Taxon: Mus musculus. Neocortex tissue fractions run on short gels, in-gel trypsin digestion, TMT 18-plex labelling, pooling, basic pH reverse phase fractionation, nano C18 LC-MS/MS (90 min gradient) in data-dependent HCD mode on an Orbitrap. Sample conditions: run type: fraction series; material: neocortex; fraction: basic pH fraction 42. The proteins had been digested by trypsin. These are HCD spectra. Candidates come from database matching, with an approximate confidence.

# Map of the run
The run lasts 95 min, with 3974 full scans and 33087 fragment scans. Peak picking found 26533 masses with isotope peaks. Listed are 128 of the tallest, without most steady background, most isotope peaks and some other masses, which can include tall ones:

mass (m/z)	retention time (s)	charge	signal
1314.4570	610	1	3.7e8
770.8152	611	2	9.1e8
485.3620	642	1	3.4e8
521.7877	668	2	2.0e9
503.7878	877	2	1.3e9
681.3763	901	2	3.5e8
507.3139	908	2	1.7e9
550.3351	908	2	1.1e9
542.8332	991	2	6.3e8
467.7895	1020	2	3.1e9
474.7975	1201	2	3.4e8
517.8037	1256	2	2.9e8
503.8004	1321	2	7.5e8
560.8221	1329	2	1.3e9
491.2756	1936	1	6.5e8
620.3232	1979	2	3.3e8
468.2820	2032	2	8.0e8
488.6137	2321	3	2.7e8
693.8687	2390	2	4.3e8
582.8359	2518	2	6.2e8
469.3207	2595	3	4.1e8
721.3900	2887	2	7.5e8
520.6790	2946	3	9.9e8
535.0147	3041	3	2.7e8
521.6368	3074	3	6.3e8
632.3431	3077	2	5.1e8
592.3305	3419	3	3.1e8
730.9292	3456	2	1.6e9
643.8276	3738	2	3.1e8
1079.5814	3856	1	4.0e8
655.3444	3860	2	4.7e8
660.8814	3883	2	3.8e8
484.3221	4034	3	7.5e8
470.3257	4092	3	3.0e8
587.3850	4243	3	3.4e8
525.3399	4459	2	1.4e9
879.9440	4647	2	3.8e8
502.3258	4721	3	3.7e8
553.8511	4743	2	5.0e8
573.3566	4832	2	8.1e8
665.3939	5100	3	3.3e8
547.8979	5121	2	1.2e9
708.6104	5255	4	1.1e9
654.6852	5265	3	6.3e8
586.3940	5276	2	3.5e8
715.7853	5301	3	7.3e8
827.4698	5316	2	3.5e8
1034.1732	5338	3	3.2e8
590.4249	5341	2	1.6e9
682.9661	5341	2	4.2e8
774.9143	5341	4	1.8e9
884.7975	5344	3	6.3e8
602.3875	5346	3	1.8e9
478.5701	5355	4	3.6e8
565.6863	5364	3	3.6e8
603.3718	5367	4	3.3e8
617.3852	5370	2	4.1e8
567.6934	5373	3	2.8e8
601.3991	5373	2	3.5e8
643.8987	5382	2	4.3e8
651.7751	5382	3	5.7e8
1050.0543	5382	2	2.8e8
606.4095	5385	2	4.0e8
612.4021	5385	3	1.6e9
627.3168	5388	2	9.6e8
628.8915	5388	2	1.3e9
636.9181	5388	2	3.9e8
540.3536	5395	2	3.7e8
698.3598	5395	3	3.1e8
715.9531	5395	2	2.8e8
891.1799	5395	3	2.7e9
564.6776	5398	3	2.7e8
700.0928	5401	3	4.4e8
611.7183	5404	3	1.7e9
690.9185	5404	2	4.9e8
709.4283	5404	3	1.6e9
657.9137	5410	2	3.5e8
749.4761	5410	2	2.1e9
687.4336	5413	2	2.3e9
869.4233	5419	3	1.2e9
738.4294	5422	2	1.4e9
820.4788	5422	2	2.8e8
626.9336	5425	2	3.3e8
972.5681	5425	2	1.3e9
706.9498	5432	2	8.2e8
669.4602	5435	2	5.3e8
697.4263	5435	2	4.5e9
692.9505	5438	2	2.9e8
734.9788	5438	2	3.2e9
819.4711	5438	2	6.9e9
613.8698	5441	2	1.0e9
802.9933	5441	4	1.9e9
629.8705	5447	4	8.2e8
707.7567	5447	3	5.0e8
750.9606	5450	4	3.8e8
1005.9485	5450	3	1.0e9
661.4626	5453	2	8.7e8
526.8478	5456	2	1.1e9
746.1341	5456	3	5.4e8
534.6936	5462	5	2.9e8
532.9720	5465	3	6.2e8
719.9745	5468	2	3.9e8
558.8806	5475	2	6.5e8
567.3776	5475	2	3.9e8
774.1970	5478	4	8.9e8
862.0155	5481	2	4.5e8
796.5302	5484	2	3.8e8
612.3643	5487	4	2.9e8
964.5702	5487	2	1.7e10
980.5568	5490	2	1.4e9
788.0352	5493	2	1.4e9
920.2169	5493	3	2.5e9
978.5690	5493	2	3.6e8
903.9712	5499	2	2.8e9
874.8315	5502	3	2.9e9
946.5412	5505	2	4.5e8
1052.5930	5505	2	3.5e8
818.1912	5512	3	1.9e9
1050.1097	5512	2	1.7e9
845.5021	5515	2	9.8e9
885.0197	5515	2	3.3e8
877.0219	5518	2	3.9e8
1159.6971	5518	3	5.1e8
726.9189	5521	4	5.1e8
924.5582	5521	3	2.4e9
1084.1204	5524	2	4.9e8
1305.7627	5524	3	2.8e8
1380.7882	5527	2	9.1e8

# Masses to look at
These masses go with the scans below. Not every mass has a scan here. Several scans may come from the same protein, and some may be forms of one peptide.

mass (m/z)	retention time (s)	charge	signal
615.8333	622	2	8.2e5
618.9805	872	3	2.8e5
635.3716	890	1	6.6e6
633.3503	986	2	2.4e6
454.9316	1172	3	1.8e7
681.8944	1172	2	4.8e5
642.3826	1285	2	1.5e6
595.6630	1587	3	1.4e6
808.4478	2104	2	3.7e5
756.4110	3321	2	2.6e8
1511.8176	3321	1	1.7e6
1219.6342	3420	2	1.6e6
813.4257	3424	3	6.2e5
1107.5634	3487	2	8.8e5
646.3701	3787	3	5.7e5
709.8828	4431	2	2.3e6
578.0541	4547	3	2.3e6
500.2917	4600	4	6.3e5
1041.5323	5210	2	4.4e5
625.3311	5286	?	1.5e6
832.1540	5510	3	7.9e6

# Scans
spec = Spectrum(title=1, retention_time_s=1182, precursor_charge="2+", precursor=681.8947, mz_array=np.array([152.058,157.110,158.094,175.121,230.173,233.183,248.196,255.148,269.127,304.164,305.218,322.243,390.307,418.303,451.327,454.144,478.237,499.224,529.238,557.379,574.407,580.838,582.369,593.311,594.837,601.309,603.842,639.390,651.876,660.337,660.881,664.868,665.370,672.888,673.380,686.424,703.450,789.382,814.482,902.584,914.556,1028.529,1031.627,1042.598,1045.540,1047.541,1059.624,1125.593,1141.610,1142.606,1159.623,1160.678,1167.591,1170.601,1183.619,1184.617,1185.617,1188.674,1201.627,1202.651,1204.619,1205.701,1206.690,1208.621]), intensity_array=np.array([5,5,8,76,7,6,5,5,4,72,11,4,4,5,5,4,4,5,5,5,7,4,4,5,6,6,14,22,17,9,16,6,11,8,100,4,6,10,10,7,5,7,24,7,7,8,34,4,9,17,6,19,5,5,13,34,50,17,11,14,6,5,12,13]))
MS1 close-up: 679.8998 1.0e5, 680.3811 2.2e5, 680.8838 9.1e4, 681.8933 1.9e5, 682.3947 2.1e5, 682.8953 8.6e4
ID: (+304.21)-LREQVEER
Match confidence: near certain
Labelled peaks: parent-NH3²⁺ = 673.380 | y1 = 175.121 | y2 = 304.164 | b6 = 1059.624 | a6 = 1031.627 | a7 = 1160.678 | b7 = 1188.674 | tag ion = 305.218 | y6 = 789.382 | b4-NH3 = 814.482 | y5 = 660.337 | y1-NH3 = 158.094 | parent-H2O²⁺ = 672.888 | b6-NH3 = 1042.598 | b2 = 574.407 | b3 = 703.450 | b7²⁺ = 594.837 | b1 = 418.303 | y1-H2O = 157.110 | b2-NH3 = 557.379 | a1 = 390.307 | b3-NH3 = 686.424

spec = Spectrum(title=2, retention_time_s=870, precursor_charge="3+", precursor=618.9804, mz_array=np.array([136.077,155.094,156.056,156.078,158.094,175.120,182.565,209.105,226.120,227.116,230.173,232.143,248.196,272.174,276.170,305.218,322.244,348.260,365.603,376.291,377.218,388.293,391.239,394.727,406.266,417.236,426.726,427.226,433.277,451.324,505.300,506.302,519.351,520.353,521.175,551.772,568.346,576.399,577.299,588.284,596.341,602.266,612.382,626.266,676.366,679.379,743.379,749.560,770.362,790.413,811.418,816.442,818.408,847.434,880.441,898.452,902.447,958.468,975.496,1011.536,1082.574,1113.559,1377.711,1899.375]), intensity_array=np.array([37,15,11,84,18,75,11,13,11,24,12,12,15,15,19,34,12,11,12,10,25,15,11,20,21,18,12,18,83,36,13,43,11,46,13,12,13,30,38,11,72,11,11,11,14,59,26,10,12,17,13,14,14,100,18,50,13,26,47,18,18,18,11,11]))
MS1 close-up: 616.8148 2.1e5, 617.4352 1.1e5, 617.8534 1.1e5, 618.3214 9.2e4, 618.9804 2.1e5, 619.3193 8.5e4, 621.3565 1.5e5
ID: (+304.21)-QYM(+15.99)HQGNVAETTR
Match confidence: near certain
Labelled peaks: y8 = 847.434 | b1 = 433.277 | y1 = 175.120 | b2 = 596.341 | b3-CH4SO = 679.379 | y9 = 975.496 | y5 = 577.299 | Imm-Y = 136.077 | tag ion = 305.218 | b3 = 743.379 | y9-NH3 = 958.468 | y3 = 377.218 | y2 = 276.170 | b4 = 880.441 | y1-NH3 = 158.094 | y7 = 790.413 | b4-CH4SO = 816.442 | y6 = 676.366 | a2 = 568.346

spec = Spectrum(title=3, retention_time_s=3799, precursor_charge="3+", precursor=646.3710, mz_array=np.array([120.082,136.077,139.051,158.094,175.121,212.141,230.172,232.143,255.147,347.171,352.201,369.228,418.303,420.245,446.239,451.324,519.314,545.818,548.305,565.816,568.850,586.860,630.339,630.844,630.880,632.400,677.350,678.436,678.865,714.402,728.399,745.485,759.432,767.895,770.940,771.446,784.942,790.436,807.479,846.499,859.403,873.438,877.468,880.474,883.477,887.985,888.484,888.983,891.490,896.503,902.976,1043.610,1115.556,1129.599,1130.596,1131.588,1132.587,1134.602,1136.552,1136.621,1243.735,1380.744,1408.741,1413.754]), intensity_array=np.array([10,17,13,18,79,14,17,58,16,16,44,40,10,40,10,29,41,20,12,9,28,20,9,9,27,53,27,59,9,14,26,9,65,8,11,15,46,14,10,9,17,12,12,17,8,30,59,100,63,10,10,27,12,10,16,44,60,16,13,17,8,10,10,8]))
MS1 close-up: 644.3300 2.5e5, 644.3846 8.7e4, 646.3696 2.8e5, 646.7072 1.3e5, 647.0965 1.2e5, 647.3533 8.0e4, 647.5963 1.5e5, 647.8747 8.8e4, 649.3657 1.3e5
ID: (+304.21)-DQELSPREPVLPPR
Match confidence: near certain
Labelled peaks: y1 = 175.121 | y13²⁺ = 759.432 | y6 = 678.436 | b11²⁺ = 784.942 | y3-NH3 = 352.201 | y3 = 369.228 | b1 = 420.245 | y11²⁺ = 630.880 | y9-NH3 = 1043.610 | b3 = 677.350 | b10²⁺ = 728.399 | y1-NH3 = 158.094 | y2-NH3 = 255.147 | b4 = 790.436 | b5 = 877.468 | b2 = 548.305 | y7 = 807.479 | b9²⁺ = 678.865 | b8²⁺ 13C = 630.844 | b7²⁺ = 565.816 | b8²⁺ = 630.339 | y11-NH3 = 1243.735

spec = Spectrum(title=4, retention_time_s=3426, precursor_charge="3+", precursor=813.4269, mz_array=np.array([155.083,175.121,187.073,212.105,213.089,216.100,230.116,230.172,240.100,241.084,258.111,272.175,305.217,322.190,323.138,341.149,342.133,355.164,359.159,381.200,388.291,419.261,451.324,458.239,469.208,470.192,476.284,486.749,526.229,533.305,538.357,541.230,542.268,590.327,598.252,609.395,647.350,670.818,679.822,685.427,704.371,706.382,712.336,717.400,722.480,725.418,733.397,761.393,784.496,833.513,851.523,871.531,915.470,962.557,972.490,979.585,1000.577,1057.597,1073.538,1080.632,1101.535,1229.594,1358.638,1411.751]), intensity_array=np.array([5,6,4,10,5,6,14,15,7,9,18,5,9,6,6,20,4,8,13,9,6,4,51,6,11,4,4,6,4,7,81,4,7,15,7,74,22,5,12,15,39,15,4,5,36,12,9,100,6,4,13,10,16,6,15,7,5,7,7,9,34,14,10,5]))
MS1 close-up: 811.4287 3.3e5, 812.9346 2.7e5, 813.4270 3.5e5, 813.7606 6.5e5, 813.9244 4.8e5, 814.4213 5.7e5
ID: (+304.21)-GGGGGGGGPGGEQETQELASK(+304.21)
Match confidence: near certain
Labelled peaks: b8 = 761.393 | y2 = 538.357 | y3 = 609.395 | y1 = 451.324 | b7 = 704.371 | y4 = 722.480 | b12 = 1101.535 | b6 = 647.350 | internal PGGE = 341.149 | internal EQ = 258.111 | b10 = 915.470 | b5 = 590.327 | b11 = 972.490 | internal TQ = 230.116 | b13 = 1229.594 | y5 = 851.523 | internal QET = 359.159 | internal PGGEQ = 469.208 | internal GGP = 212.105 | b14 = 1358.638 | y7 = 1080.632 | tag ion = 305.217 | a8 = 733.397 | y6 = 979.585 | internal EQ-H2O = 240.100 | internal PGGEQE = 598.252 | a12 = 1073.538 | b4 = 533.305 | y6-NH3 = 962.557 | internal GP = 155.083 | internal GE = 187.073 | y5-H2O = 833.513 | b3 = 476.284 | b2 = 419.261

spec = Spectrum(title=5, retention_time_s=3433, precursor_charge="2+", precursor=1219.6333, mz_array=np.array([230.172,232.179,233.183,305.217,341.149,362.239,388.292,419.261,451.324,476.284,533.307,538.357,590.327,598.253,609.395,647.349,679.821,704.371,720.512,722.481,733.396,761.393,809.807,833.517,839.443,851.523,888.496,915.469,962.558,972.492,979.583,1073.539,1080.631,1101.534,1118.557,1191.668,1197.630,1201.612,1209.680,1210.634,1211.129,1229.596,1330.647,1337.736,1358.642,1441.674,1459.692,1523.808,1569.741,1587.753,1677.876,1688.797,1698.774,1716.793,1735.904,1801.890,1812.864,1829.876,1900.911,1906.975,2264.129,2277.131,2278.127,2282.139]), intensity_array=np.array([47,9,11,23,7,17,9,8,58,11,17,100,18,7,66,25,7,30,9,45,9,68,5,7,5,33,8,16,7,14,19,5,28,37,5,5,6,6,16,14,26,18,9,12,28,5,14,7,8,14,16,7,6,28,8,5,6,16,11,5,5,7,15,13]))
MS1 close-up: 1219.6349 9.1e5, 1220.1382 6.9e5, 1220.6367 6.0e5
Same neutral mass as scan 4, at another charge and at about the same time. Recurring here: that scan's b14, y1, y2, y3, y4, y5, y6 and y7.
ID: (+304.21)-GGGGGGGGPGGEQETQELASK(+304.21)
Match confidence: near certain
Labelled peaks: y2 = 538.357 | b8 = 761.393 | y3 = 609.395 | y1 = 451.324 | y4 = 722.481 | b12 = 1101.534 | y5 = 851.523 | b7 = 704.371 | b14 = 1358.642 | b17 = 1716.793 | y7 = 1080.631 | parent-NH3²⁺ = 1211.129 | b6 = 647.349 | tag ion = 305.217 | y6 = 979.583 | b13 = 1229.596 | b5 = 590.327 | b1 = 362.239 | b4 = 533.307 | b18 = 1829.876 | y13 = 1677.876 | y8 = 1209.680 | b10 = 915.469 | b16 = 1587.753 | parent-H2O²⁺ = 1210.634 | b11 = 972.492 | b15 = 1459.692 | y9 = 1337.736 | b19 = 1900.911 | b3 = 476.284 | a14 = 1330.647 | a8 = 733.396 | b2 = 419.261 | b16-H2O = 1569.741 | internal PGGEQE = 598.253 | y5-H2O = 833.517 | a17 = 1688.797 | y6-NH3 = 962.558 | y11 = 1523.808 | internal PGGE = 341.149 | b18-NH3 = 1812.864 | b17-H2O = 1698.774 | y13²⁺ = 839.443 | b15-H2O = 1441.674 | y8-H2O = 1191.668 | a12 = 1073.539 | a18 = 1801.890

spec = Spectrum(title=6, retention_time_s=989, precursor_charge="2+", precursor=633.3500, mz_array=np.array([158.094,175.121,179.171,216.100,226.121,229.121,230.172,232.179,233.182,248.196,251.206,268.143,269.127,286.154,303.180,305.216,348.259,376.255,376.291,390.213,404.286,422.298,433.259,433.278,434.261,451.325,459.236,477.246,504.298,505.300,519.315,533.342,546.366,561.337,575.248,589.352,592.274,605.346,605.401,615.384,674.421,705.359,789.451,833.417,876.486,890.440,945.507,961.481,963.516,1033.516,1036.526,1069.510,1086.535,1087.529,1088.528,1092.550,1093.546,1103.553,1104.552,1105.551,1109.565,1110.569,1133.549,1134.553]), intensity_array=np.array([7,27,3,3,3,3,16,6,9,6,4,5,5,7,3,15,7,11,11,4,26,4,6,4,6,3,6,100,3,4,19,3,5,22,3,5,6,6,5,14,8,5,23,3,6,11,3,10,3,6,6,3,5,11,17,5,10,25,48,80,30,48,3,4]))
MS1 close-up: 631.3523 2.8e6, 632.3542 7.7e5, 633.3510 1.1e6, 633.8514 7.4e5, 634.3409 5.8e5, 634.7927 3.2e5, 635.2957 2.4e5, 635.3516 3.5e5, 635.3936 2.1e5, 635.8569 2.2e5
ID: (+304.21)-AGQLDSSQR
Match confidence: near certain
Labelled peaks: y4 = 477.246 | y1 = 175.121 | b5 = 789.451 | b3 = 561.337 | tag ion = 305.216 | b1 = 376.255 | y8 = 890.440 | b4 = 674.421 | y1-NH3 = 158.094 | a1 = 348.259 | y2-NH3 = 286.154 | y5 = 592.274 | b6 = 876.486 | y4-H2O = 459.236 | y6 = 705.359 | y3 = 390.213 | b2 = 433.278 | a3 = 533.342 | b7 = 963.516 | y7 = 833.417 | y5-NH3 = 575.248 | y2 = 303.180 | b7-H2O = 945.507

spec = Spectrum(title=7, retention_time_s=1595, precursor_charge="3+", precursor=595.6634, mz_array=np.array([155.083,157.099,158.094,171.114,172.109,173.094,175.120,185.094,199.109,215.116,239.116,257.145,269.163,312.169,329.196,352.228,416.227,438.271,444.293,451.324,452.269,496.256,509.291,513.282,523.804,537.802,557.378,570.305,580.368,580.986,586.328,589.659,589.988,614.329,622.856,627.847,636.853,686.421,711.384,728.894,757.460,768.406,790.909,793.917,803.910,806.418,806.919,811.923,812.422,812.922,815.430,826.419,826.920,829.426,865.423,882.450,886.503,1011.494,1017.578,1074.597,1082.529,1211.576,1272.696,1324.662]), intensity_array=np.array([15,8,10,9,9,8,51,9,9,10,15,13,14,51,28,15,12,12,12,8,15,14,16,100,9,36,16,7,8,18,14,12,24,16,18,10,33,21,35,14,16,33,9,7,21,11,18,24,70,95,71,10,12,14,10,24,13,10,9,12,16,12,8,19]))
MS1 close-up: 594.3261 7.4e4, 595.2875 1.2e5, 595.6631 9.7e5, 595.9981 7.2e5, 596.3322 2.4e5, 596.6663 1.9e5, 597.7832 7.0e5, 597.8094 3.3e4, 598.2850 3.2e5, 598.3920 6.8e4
ID: (+304.21)-RLEAENGPTPSPGR
Match confidence: near certain
Labelled peaks: y5 = 513.282 | y1 = 175.120 | y3-NH3 = 312.169 | b7²⁺ = 537.802 | y7 = 711.384 | b9²⁺ = 636.853 | y8 = 768.406 | y3 = 329.196 | y9 = 882.450 | parent-NH3³⁺ = 589.988 | b3-NH3 = 686.421 | y13 = 1324.662 | b4-NH3 = 757.460 | y11 = 1082.529 | b6²⁺ = 509.291 | b2-NH3 = 557.378 | y6 = 614.329 | b5²⁺ = 452.269 | b3²⁺ = 352.228 | internal GP = 155.083 | b11²⁺ = 728.894 | b8²⁺ = 586.328 | y5-NH3 = 496.256 | y5²⁺ = 257.145 | b5-NH3 = 886.503 | y12 = 1211.576 | y4 = 416.227 | parent-H2O³⁺ = 589.659 | b7 = 1074.597 | y9-NH3 = 865.423 | y2-NH3 = 215.116 | y10 = 1011.494 | y1-NH3 = 158.094 | b9-H2O²⁺ = 627.847 | b6 = 1017.578 | internal PT = 199.109 | internal PS = 185.094 | internal PT-CO = 171.114 | b9 = 1272.696 | internal PS-CO = 157.099

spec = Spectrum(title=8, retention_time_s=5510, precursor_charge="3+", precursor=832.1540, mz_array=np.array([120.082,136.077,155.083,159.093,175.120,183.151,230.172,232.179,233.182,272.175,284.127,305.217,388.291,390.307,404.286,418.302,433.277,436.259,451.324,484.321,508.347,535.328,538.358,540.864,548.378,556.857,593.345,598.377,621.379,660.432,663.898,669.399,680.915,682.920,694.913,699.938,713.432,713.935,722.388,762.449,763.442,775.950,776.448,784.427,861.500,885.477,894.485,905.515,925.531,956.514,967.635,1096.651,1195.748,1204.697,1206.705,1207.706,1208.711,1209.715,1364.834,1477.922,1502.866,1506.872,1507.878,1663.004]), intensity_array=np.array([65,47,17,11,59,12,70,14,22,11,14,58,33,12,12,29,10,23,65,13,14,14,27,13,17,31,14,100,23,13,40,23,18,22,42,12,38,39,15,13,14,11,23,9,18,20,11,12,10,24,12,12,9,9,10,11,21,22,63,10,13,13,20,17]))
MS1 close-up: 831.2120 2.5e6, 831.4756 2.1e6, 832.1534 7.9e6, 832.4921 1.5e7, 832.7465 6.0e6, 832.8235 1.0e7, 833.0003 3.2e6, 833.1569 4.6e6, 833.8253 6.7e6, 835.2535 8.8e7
ID: (+304.21)-K(+304.21)MVIDMVLATDMSK(+304.21)
Match confidence: near certain
Labelled peaks: b5²⁺ = 598.377 | y1 = 451.324 | tag ion = 305.217 | b6²⁺ = 663.898 | b7²⁺ 13C = 713.935 | b7²⁺ = 713.432 | y2 = 538.358 | y6 = 956.514 | y3 = 669.399 | y5 = 885.477 | b3²⁺ = 484.321 | b4²⁺ = 540.864 | b3 = 967.635 | y4 = 784.427 | b5 = 1195.748

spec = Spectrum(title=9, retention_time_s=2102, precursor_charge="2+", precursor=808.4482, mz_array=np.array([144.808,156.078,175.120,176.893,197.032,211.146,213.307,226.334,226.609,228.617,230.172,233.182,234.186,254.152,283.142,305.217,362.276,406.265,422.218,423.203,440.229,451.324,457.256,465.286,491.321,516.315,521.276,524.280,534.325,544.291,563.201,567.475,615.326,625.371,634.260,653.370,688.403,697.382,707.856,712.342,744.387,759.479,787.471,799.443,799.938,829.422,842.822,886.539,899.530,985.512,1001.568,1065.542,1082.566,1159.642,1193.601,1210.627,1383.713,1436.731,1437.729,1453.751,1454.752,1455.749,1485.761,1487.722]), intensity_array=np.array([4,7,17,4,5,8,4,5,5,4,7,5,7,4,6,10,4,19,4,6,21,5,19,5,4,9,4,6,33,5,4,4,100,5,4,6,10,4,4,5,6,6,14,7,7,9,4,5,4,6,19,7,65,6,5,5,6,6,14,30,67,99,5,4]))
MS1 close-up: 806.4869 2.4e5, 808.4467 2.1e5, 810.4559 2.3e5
ID: (+304.21)-TQPGVVDASPGQR
Match confidence: near certain
Labelled peaks: y6 = 615.326 | y11 = 1082.566 | b2 = 534.325 | y4-NH3 = 440.229 | b7 = 1001.568 | y4 = 457.256 | b1 = 406.265 | y1 = 175.120 | b5 = 787.471 | tag ion = 305.217 | b4 = 688.403 | b2-H2O = 516.315 | y8 = 829.422 | parent-NH3²⁺ = 799.938 | y11-NH3 = 1065.542 | parent-H2O²⁺ = 799.443 | b9 = 1159.642 | y10 = 985.512 | internal QPG = 283.142 | a5 = 759.479 | b6 = 886.539 | y5 = 544.291 | y12 = 1210.627 | y12-NH3 = 1193.601 | y7-H2O = 712.342 | internal PGV = 254.152

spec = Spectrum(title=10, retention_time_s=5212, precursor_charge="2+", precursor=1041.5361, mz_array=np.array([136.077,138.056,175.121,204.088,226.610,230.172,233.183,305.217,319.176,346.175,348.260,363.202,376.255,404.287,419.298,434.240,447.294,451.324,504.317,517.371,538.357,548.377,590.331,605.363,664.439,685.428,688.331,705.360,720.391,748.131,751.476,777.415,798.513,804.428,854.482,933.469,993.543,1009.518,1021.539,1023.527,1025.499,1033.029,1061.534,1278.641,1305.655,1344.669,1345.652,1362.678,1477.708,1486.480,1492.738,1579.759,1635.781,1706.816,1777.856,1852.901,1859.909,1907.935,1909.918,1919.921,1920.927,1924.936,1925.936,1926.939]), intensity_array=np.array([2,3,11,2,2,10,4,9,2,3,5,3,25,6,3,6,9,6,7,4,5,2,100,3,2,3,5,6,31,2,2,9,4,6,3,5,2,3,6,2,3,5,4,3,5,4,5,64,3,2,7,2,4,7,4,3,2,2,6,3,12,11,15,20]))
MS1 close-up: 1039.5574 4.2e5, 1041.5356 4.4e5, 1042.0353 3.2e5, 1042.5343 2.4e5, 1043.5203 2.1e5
ID: (+304.21)-AAGTDGPFQEVDGVASTR
Match confidence: near certain
Labelled peaks: y6 = 590.331 | y13 = 1362.678 | b5 = 720.391 | b1 = 376.255 | y1 = 175.121 | b2 = 447.294 | b6 = 777.415 | tag ion = 305.217 | b3 = 504.317 | y17 = 1706.816 | b12 = 1492.738 | b8 = 1021.539 | y4 = 434.240 | y8 = 804.428 | y7 = 705.360 | y12 = 1305.655 | a1 = 348.260 | parent-NH3²⁺ = 1033.029 | y7-NH3 = 688.331 | y13-NH3 = 1345.652 | y9 = 933.469 | y16 = 1635.781 | y13-H2O = 1344.669 | y10 = 1061.534 | b4 = 605.363 | b10 = 1278.641 | y14 = 1477.708 | y3 = 363.202 | a2 = 419.298 | y3-NH3 = 346.175 | b17 = 1907.935 | a8 = 993.543

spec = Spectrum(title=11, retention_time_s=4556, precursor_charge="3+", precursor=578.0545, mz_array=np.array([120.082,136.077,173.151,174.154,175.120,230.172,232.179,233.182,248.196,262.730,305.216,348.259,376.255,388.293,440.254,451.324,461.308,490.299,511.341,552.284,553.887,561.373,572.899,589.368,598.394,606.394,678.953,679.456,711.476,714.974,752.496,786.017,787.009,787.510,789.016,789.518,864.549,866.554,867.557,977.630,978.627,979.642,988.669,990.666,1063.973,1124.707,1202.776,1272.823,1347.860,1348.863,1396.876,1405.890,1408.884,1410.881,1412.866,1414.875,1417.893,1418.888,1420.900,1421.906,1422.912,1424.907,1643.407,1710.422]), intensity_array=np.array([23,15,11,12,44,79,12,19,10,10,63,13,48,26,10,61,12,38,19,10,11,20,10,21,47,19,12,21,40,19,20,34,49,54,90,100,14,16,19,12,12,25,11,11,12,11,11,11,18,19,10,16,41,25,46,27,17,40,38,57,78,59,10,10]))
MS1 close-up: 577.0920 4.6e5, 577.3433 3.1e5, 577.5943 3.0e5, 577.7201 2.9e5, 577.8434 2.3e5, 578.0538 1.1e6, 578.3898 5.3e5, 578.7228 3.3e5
ID: (+304.21)-ANVK(+304.21)IFK(+304.21)
Match confidence: near certain
Labelled peaks: tag ion = 305.216 | y1 = 451.324 | b1 = 376.255 | y2 = 598.394 | y3 = 711.476 | b2 = 490.299 | Imm-F = 120.082 | b3 = 589.368 | a3 = 561.373 | b4²⁺ = 511.341 | a1 = 348.259 | y6²⁺ = 678.953

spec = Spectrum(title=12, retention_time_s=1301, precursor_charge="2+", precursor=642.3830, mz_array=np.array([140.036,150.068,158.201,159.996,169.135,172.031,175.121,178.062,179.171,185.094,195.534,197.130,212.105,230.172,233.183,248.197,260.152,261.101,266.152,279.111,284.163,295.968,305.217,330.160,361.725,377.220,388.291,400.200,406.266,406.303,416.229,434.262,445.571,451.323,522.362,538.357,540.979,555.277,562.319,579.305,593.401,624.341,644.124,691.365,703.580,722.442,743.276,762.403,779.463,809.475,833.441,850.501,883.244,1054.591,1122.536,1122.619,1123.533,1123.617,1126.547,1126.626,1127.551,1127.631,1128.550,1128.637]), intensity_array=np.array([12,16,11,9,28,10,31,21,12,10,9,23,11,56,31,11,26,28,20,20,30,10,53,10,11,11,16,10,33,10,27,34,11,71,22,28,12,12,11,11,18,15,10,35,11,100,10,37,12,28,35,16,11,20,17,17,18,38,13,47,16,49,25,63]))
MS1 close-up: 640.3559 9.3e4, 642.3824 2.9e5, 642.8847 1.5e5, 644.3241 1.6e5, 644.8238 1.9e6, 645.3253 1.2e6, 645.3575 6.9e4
ID: (+304.21)-EAGEAAK(+304.21)
Match confidence: near certain
Labelled peaks: y4 = 722.442 | y1 = 451.323 | tag ion = 305.217 | b5 = 762.403 | b4 = 691.365 | b6 = 833.441 | b1 = 434.262 | a1 = 406.266 | y2 = 522.362 | y3 = 593.401 | y6 = 850.501 | y5 = 779.463 | y4²⁺ = 361.725 | b3 = 562.319

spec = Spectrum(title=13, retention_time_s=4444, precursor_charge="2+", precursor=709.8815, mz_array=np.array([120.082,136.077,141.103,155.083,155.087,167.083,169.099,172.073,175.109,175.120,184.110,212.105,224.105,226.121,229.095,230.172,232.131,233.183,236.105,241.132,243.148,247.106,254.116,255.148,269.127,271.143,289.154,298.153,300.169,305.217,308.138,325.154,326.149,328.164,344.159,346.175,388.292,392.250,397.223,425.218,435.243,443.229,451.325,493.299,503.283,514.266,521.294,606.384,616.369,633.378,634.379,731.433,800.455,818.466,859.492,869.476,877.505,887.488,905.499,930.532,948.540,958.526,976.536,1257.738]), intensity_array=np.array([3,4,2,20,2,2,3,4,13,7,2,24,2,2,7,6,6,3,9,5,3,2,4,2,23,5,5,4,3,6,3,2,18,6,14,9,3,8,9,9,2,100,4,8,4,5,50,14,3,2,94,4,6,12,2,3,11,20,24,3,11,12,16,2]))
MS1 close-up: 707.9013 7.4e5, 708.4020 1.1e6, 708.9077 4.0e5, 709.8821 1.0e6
ID: (+304.21)-SELPSSAPGGGGV
Match confidence: near certain
Labelled peaks: y6 = 443.229 | b3 = 634.379 | b2 = 521.294 | b6 = 905.499 | internal PGG = 212.105 | internal PGGG = 269.127 | internal PG = 155.083 | b6-H2O = 887.488 | internal PGGGG = 326.149 | b7 = 976.536 | a3 = 606.384 | y2 = 175.109 | b7-H2O = 958.526 | b5 = 818.466 | a6 = 877.505 | a7 = 948.540 | y5 = 346.175 | a2 = 493.299 | b1 = 392.250 | internal GGGG = 229.095 | b5-H2O = 800.455 | tag ion = 305.217 | y3 = 232.131 | y7 = 514.266 | y4 = 289.154 | y4-H2O = 271.143 | b2-H2O = 503.283 | b4 = 731.433 | internal GGG = 172.073 | b3-H2O = 616.369 | internal AP = 169.099 | internal AP-CO = 141.103 | internal APG = 226.121

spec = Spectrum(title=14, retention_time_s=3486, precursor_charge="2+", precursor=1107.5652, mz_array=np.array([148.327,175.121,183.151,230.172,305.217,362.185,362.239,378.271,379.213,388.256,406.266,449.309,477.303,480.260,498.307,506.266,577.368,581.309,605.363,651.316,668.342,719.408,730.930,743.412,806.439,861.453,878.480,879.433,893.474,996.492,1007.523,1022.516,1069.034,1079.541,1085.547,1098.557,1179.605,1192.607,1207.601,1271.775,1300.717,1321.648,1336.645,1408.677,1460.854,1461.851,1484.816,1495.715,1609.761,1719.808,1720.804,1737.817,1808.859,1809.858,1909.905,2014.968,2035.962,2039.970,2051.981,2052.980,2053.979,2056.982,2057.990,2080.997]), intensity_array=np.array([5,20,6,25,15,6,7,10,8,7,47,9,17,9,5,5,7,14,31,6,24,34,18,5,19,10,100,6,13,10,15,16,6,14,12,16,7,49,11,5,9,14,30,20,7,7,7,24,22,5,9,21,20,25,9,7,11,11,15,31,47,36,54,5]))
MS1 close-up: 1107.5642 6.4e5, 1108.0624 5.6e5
ID: (+304.21)-TAQNSSEGQEPISTTGFR
Match confidence: near certain
Labelled peaks: y8 = 878.480 | y11 = 1192.607 | b1 = 406.266 | b4 = 719.408 | b3 = 605.363 | b10 = 1336.645 | y17 13C = 1809.858 | y14 = 1495.715 | y6 = 668.342 | y15 = 1609.761 | y16 = 1737.817 | y1 = 175.121 | y13 = 1408.677 | y17 = 1808.859 | b5 = 806.439 | b2 = 477.303 | b7 = 1022.516 | parent-H2O²⁺ = 1098.557 | y9 = 1007.523 | tag ion = 305.217 | b8 = 1079.541 | y5 = 581.309 | y12 = 1321.648 | b6 = 893.474 | b9 = 1207.601 | a1 = 378.271 | y8-NH3 = 861.453 | y16-NH3 = 1720.804 | y4 = 480.260 | a2 = 449.309 | y3 = 379.213 | a9 = 1179.605 | a3 = 577.368 | y3-NH3 = 362.185 | y6-NH3 = 651.316 | y16-H2O = 1719.808

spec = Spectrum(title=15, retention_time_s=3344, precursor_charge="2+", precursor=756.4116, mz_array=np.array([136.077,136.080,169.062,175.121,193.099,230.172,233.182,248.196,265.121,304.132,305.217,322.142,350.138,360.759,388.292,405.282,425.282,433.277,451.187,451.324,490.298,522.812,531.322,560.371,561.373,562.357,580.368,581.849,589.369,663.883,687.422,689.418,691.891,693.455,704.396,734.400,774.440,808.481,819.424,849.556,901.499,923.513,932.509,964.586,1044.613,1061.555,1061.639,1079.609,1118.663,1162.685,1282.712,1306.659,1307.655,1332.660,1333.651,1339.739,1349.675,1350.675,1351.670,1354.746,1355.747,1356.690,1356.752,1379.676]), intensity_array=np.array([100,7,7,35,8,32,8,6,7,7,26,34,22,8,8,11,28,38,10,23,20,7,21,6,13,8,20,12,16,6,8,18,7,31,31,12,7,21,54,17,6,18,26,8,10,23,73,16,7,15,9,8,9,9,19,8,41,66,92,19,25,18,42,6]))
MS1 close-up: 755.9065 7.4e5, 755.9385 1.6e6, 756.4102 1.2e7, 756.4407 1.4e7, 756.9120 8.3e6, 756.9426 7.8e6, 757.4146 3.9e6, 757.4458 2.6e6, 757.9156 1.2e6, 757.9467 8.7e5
ID: (+42.01)-SGYTPDEK(+304.21)LR
Match confidence: near certain
Labelled peaks: Imm-Y = 136.077 | y6 = 1061.639 | y1 = 175.121 | a3 = 322.142 | tag ion = 305.217 | b3 = 350.138 | y6²⁺ = 531.322 | y4 = 849.556 | y7 = 1162.685 | y7²⁺ = 581.849 | b4 = 451.187 | y6-NH3 = 1044.613 | y5 = 964.586 | b2-H2O = 169.062 | y9²⁺ = 691.891 | internal PDEK(+304.21) = 774.440 | y6-NH3²⁺ = 522.812
Further peaks fit a co-eluting peptide: (+304.21)-QGVDDIEK(+304.21), charge 2, m/z 756.44; its peaks: y1 = 451.324 | b2 = 490.298 | y2 = 580.368 | b3 = 589.369 | y3 = 693.455 | b4 = 704.396 | y4 = 808.481 | b5 = 819.424 | y5 = 923.513 | b6 = 932.509 | b7 = 1061.555

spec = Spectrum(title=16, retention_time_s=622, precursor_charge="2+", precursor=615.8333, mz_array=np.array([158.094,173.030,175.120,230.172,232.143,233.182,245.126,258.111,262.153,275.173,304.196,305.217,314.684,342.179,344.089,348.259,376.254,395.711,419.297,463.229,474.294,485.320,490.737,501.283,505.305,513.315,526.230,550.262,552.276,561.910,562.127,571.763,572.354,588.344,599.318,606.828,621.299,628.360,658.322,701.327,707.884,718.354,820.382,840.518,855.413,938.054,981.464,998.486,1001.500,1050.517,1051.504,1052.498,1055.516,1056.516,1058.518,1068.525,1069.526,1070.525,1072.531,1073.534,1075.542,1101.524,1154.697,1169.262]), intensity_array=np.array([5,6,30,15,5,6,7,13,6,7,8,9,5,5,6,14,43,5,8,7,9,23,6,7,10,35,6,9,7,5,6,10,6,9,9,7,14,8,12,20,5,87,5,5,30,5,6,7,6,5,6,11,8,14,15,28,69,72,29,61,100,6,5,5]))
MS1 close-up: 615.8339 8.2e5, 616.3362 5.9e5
ID: (+304.21)-AHPASGGSSR
Match confidence: near certain
Labelled peaks: y8 = 718.354 | b1 = 376.254 | b2 = 513.315 | y1 = 175.120 | y9 = 855.413 | a2 = 485.320 | y8-NH3 = 701.327 | y7 = 621.299 | a1 = 348.259 | tag ion = 305.217 | y6 = 550.262 | y2-NH3 = 245.126 | parent-H2O²⁺ = 606.828 | y5 = 463.229 | y2 = 262.153 | y1-NH3 = 158.094

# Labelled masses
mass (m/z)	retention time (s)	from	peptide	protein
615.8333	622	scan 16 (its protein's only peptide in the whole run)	(+304.21)-AHPASGGSSR	Pgm2 (rests on one peptide)
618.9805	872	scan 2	(+304.21)-QYM(+15.99)HQGNVAETTR	Cc2d1b
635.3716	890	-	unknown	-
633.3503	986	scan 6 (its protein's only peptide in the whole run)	(+304.21)-AGQLDSSQR	Nav1 (rests on one peptide)
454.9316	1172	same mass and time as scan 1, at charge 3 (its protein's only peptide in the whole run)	(+304.21)-LREQVEER	Nop56 (rests on one peptide)
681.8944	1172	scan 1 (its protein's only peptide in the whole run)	(+304.21)-LREQVEER	Nop56 (rests on one peptide)
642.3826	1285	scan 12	(+304.21)-EAGEAAK(+304.21)	Cc2d1b
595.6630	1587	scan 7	(+304.21)-RLEAENGPTPSPGR	Pde4a
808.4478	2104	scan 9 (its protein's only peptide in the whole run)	(+304.21)-TQPGVVDASPGQR	Papln (rests on one peptide)
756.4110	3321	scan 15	(+42.01)-SGYTPDEK(+304.21)LR	Ndufb6
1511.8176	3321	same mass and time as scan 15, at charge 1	(+42.01)-SGYTPDEK(+304.21)LR	Ndufb6
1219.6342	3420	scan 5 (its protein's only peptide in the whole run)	(+304.21)-GGGGGGGGPGGEQETQELASK(+304.21)	Purb (rests on one peptide)
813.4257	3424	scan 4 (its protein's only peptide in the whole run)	(+304.21)-GGGGGGGGPGGEQETQELASK(+304.21)	Purb (rests on one peptide)
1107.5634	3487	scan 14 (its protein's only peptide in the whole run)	(+304.21)-TAQNSSEGQEPISTTGFR	TCAIM (rests on one peptide)
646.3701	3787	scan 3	(+304.21)-DQELSPREPVLPPR	Ndufb6
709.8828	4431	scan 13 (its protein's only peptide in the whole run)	(+304.21)-SELPSSAPGGGGV	Fxyd7 (rests on one peptide)
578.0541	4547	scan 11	(+304.21)-ANVK(+304.21)IFK(+304.21)	Mdh1
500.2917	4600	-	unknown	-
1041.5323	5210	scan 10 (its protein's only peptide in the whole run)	(+304.21)-AAGTDGPFQEVDGVASTR	Ptprf (rests on one peptide)
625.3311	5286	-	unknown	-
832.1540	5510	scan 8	(+304.21)-K(+304.21)MVIDMVLATDMSK(+304.21)	Pde4a

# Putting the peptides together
- Scans 2 and 12: 2 peptides of Coiled-coil and C2 domain-containing protein 1B (Cc2d1b, Q8BRN9). These scans cover residues 185-191 and 630-642 of its 848 residues.
- Scans 3 and 15: 2 peptides of NADH dehydrogenase [ubiquinone] 1 beta subcomplex subunit 6 (Ndufb6, Q3UIU2). These scans cover residues 2-11 and 25-38 of its 128 residues.
- Scans 7 and 8: 2 peptides of 3',5'-cyclic-AMP phosphodiesterase 4A (Pde4a, O89084). These scans cover residues 102-115 and 521-534 of its 844 residues.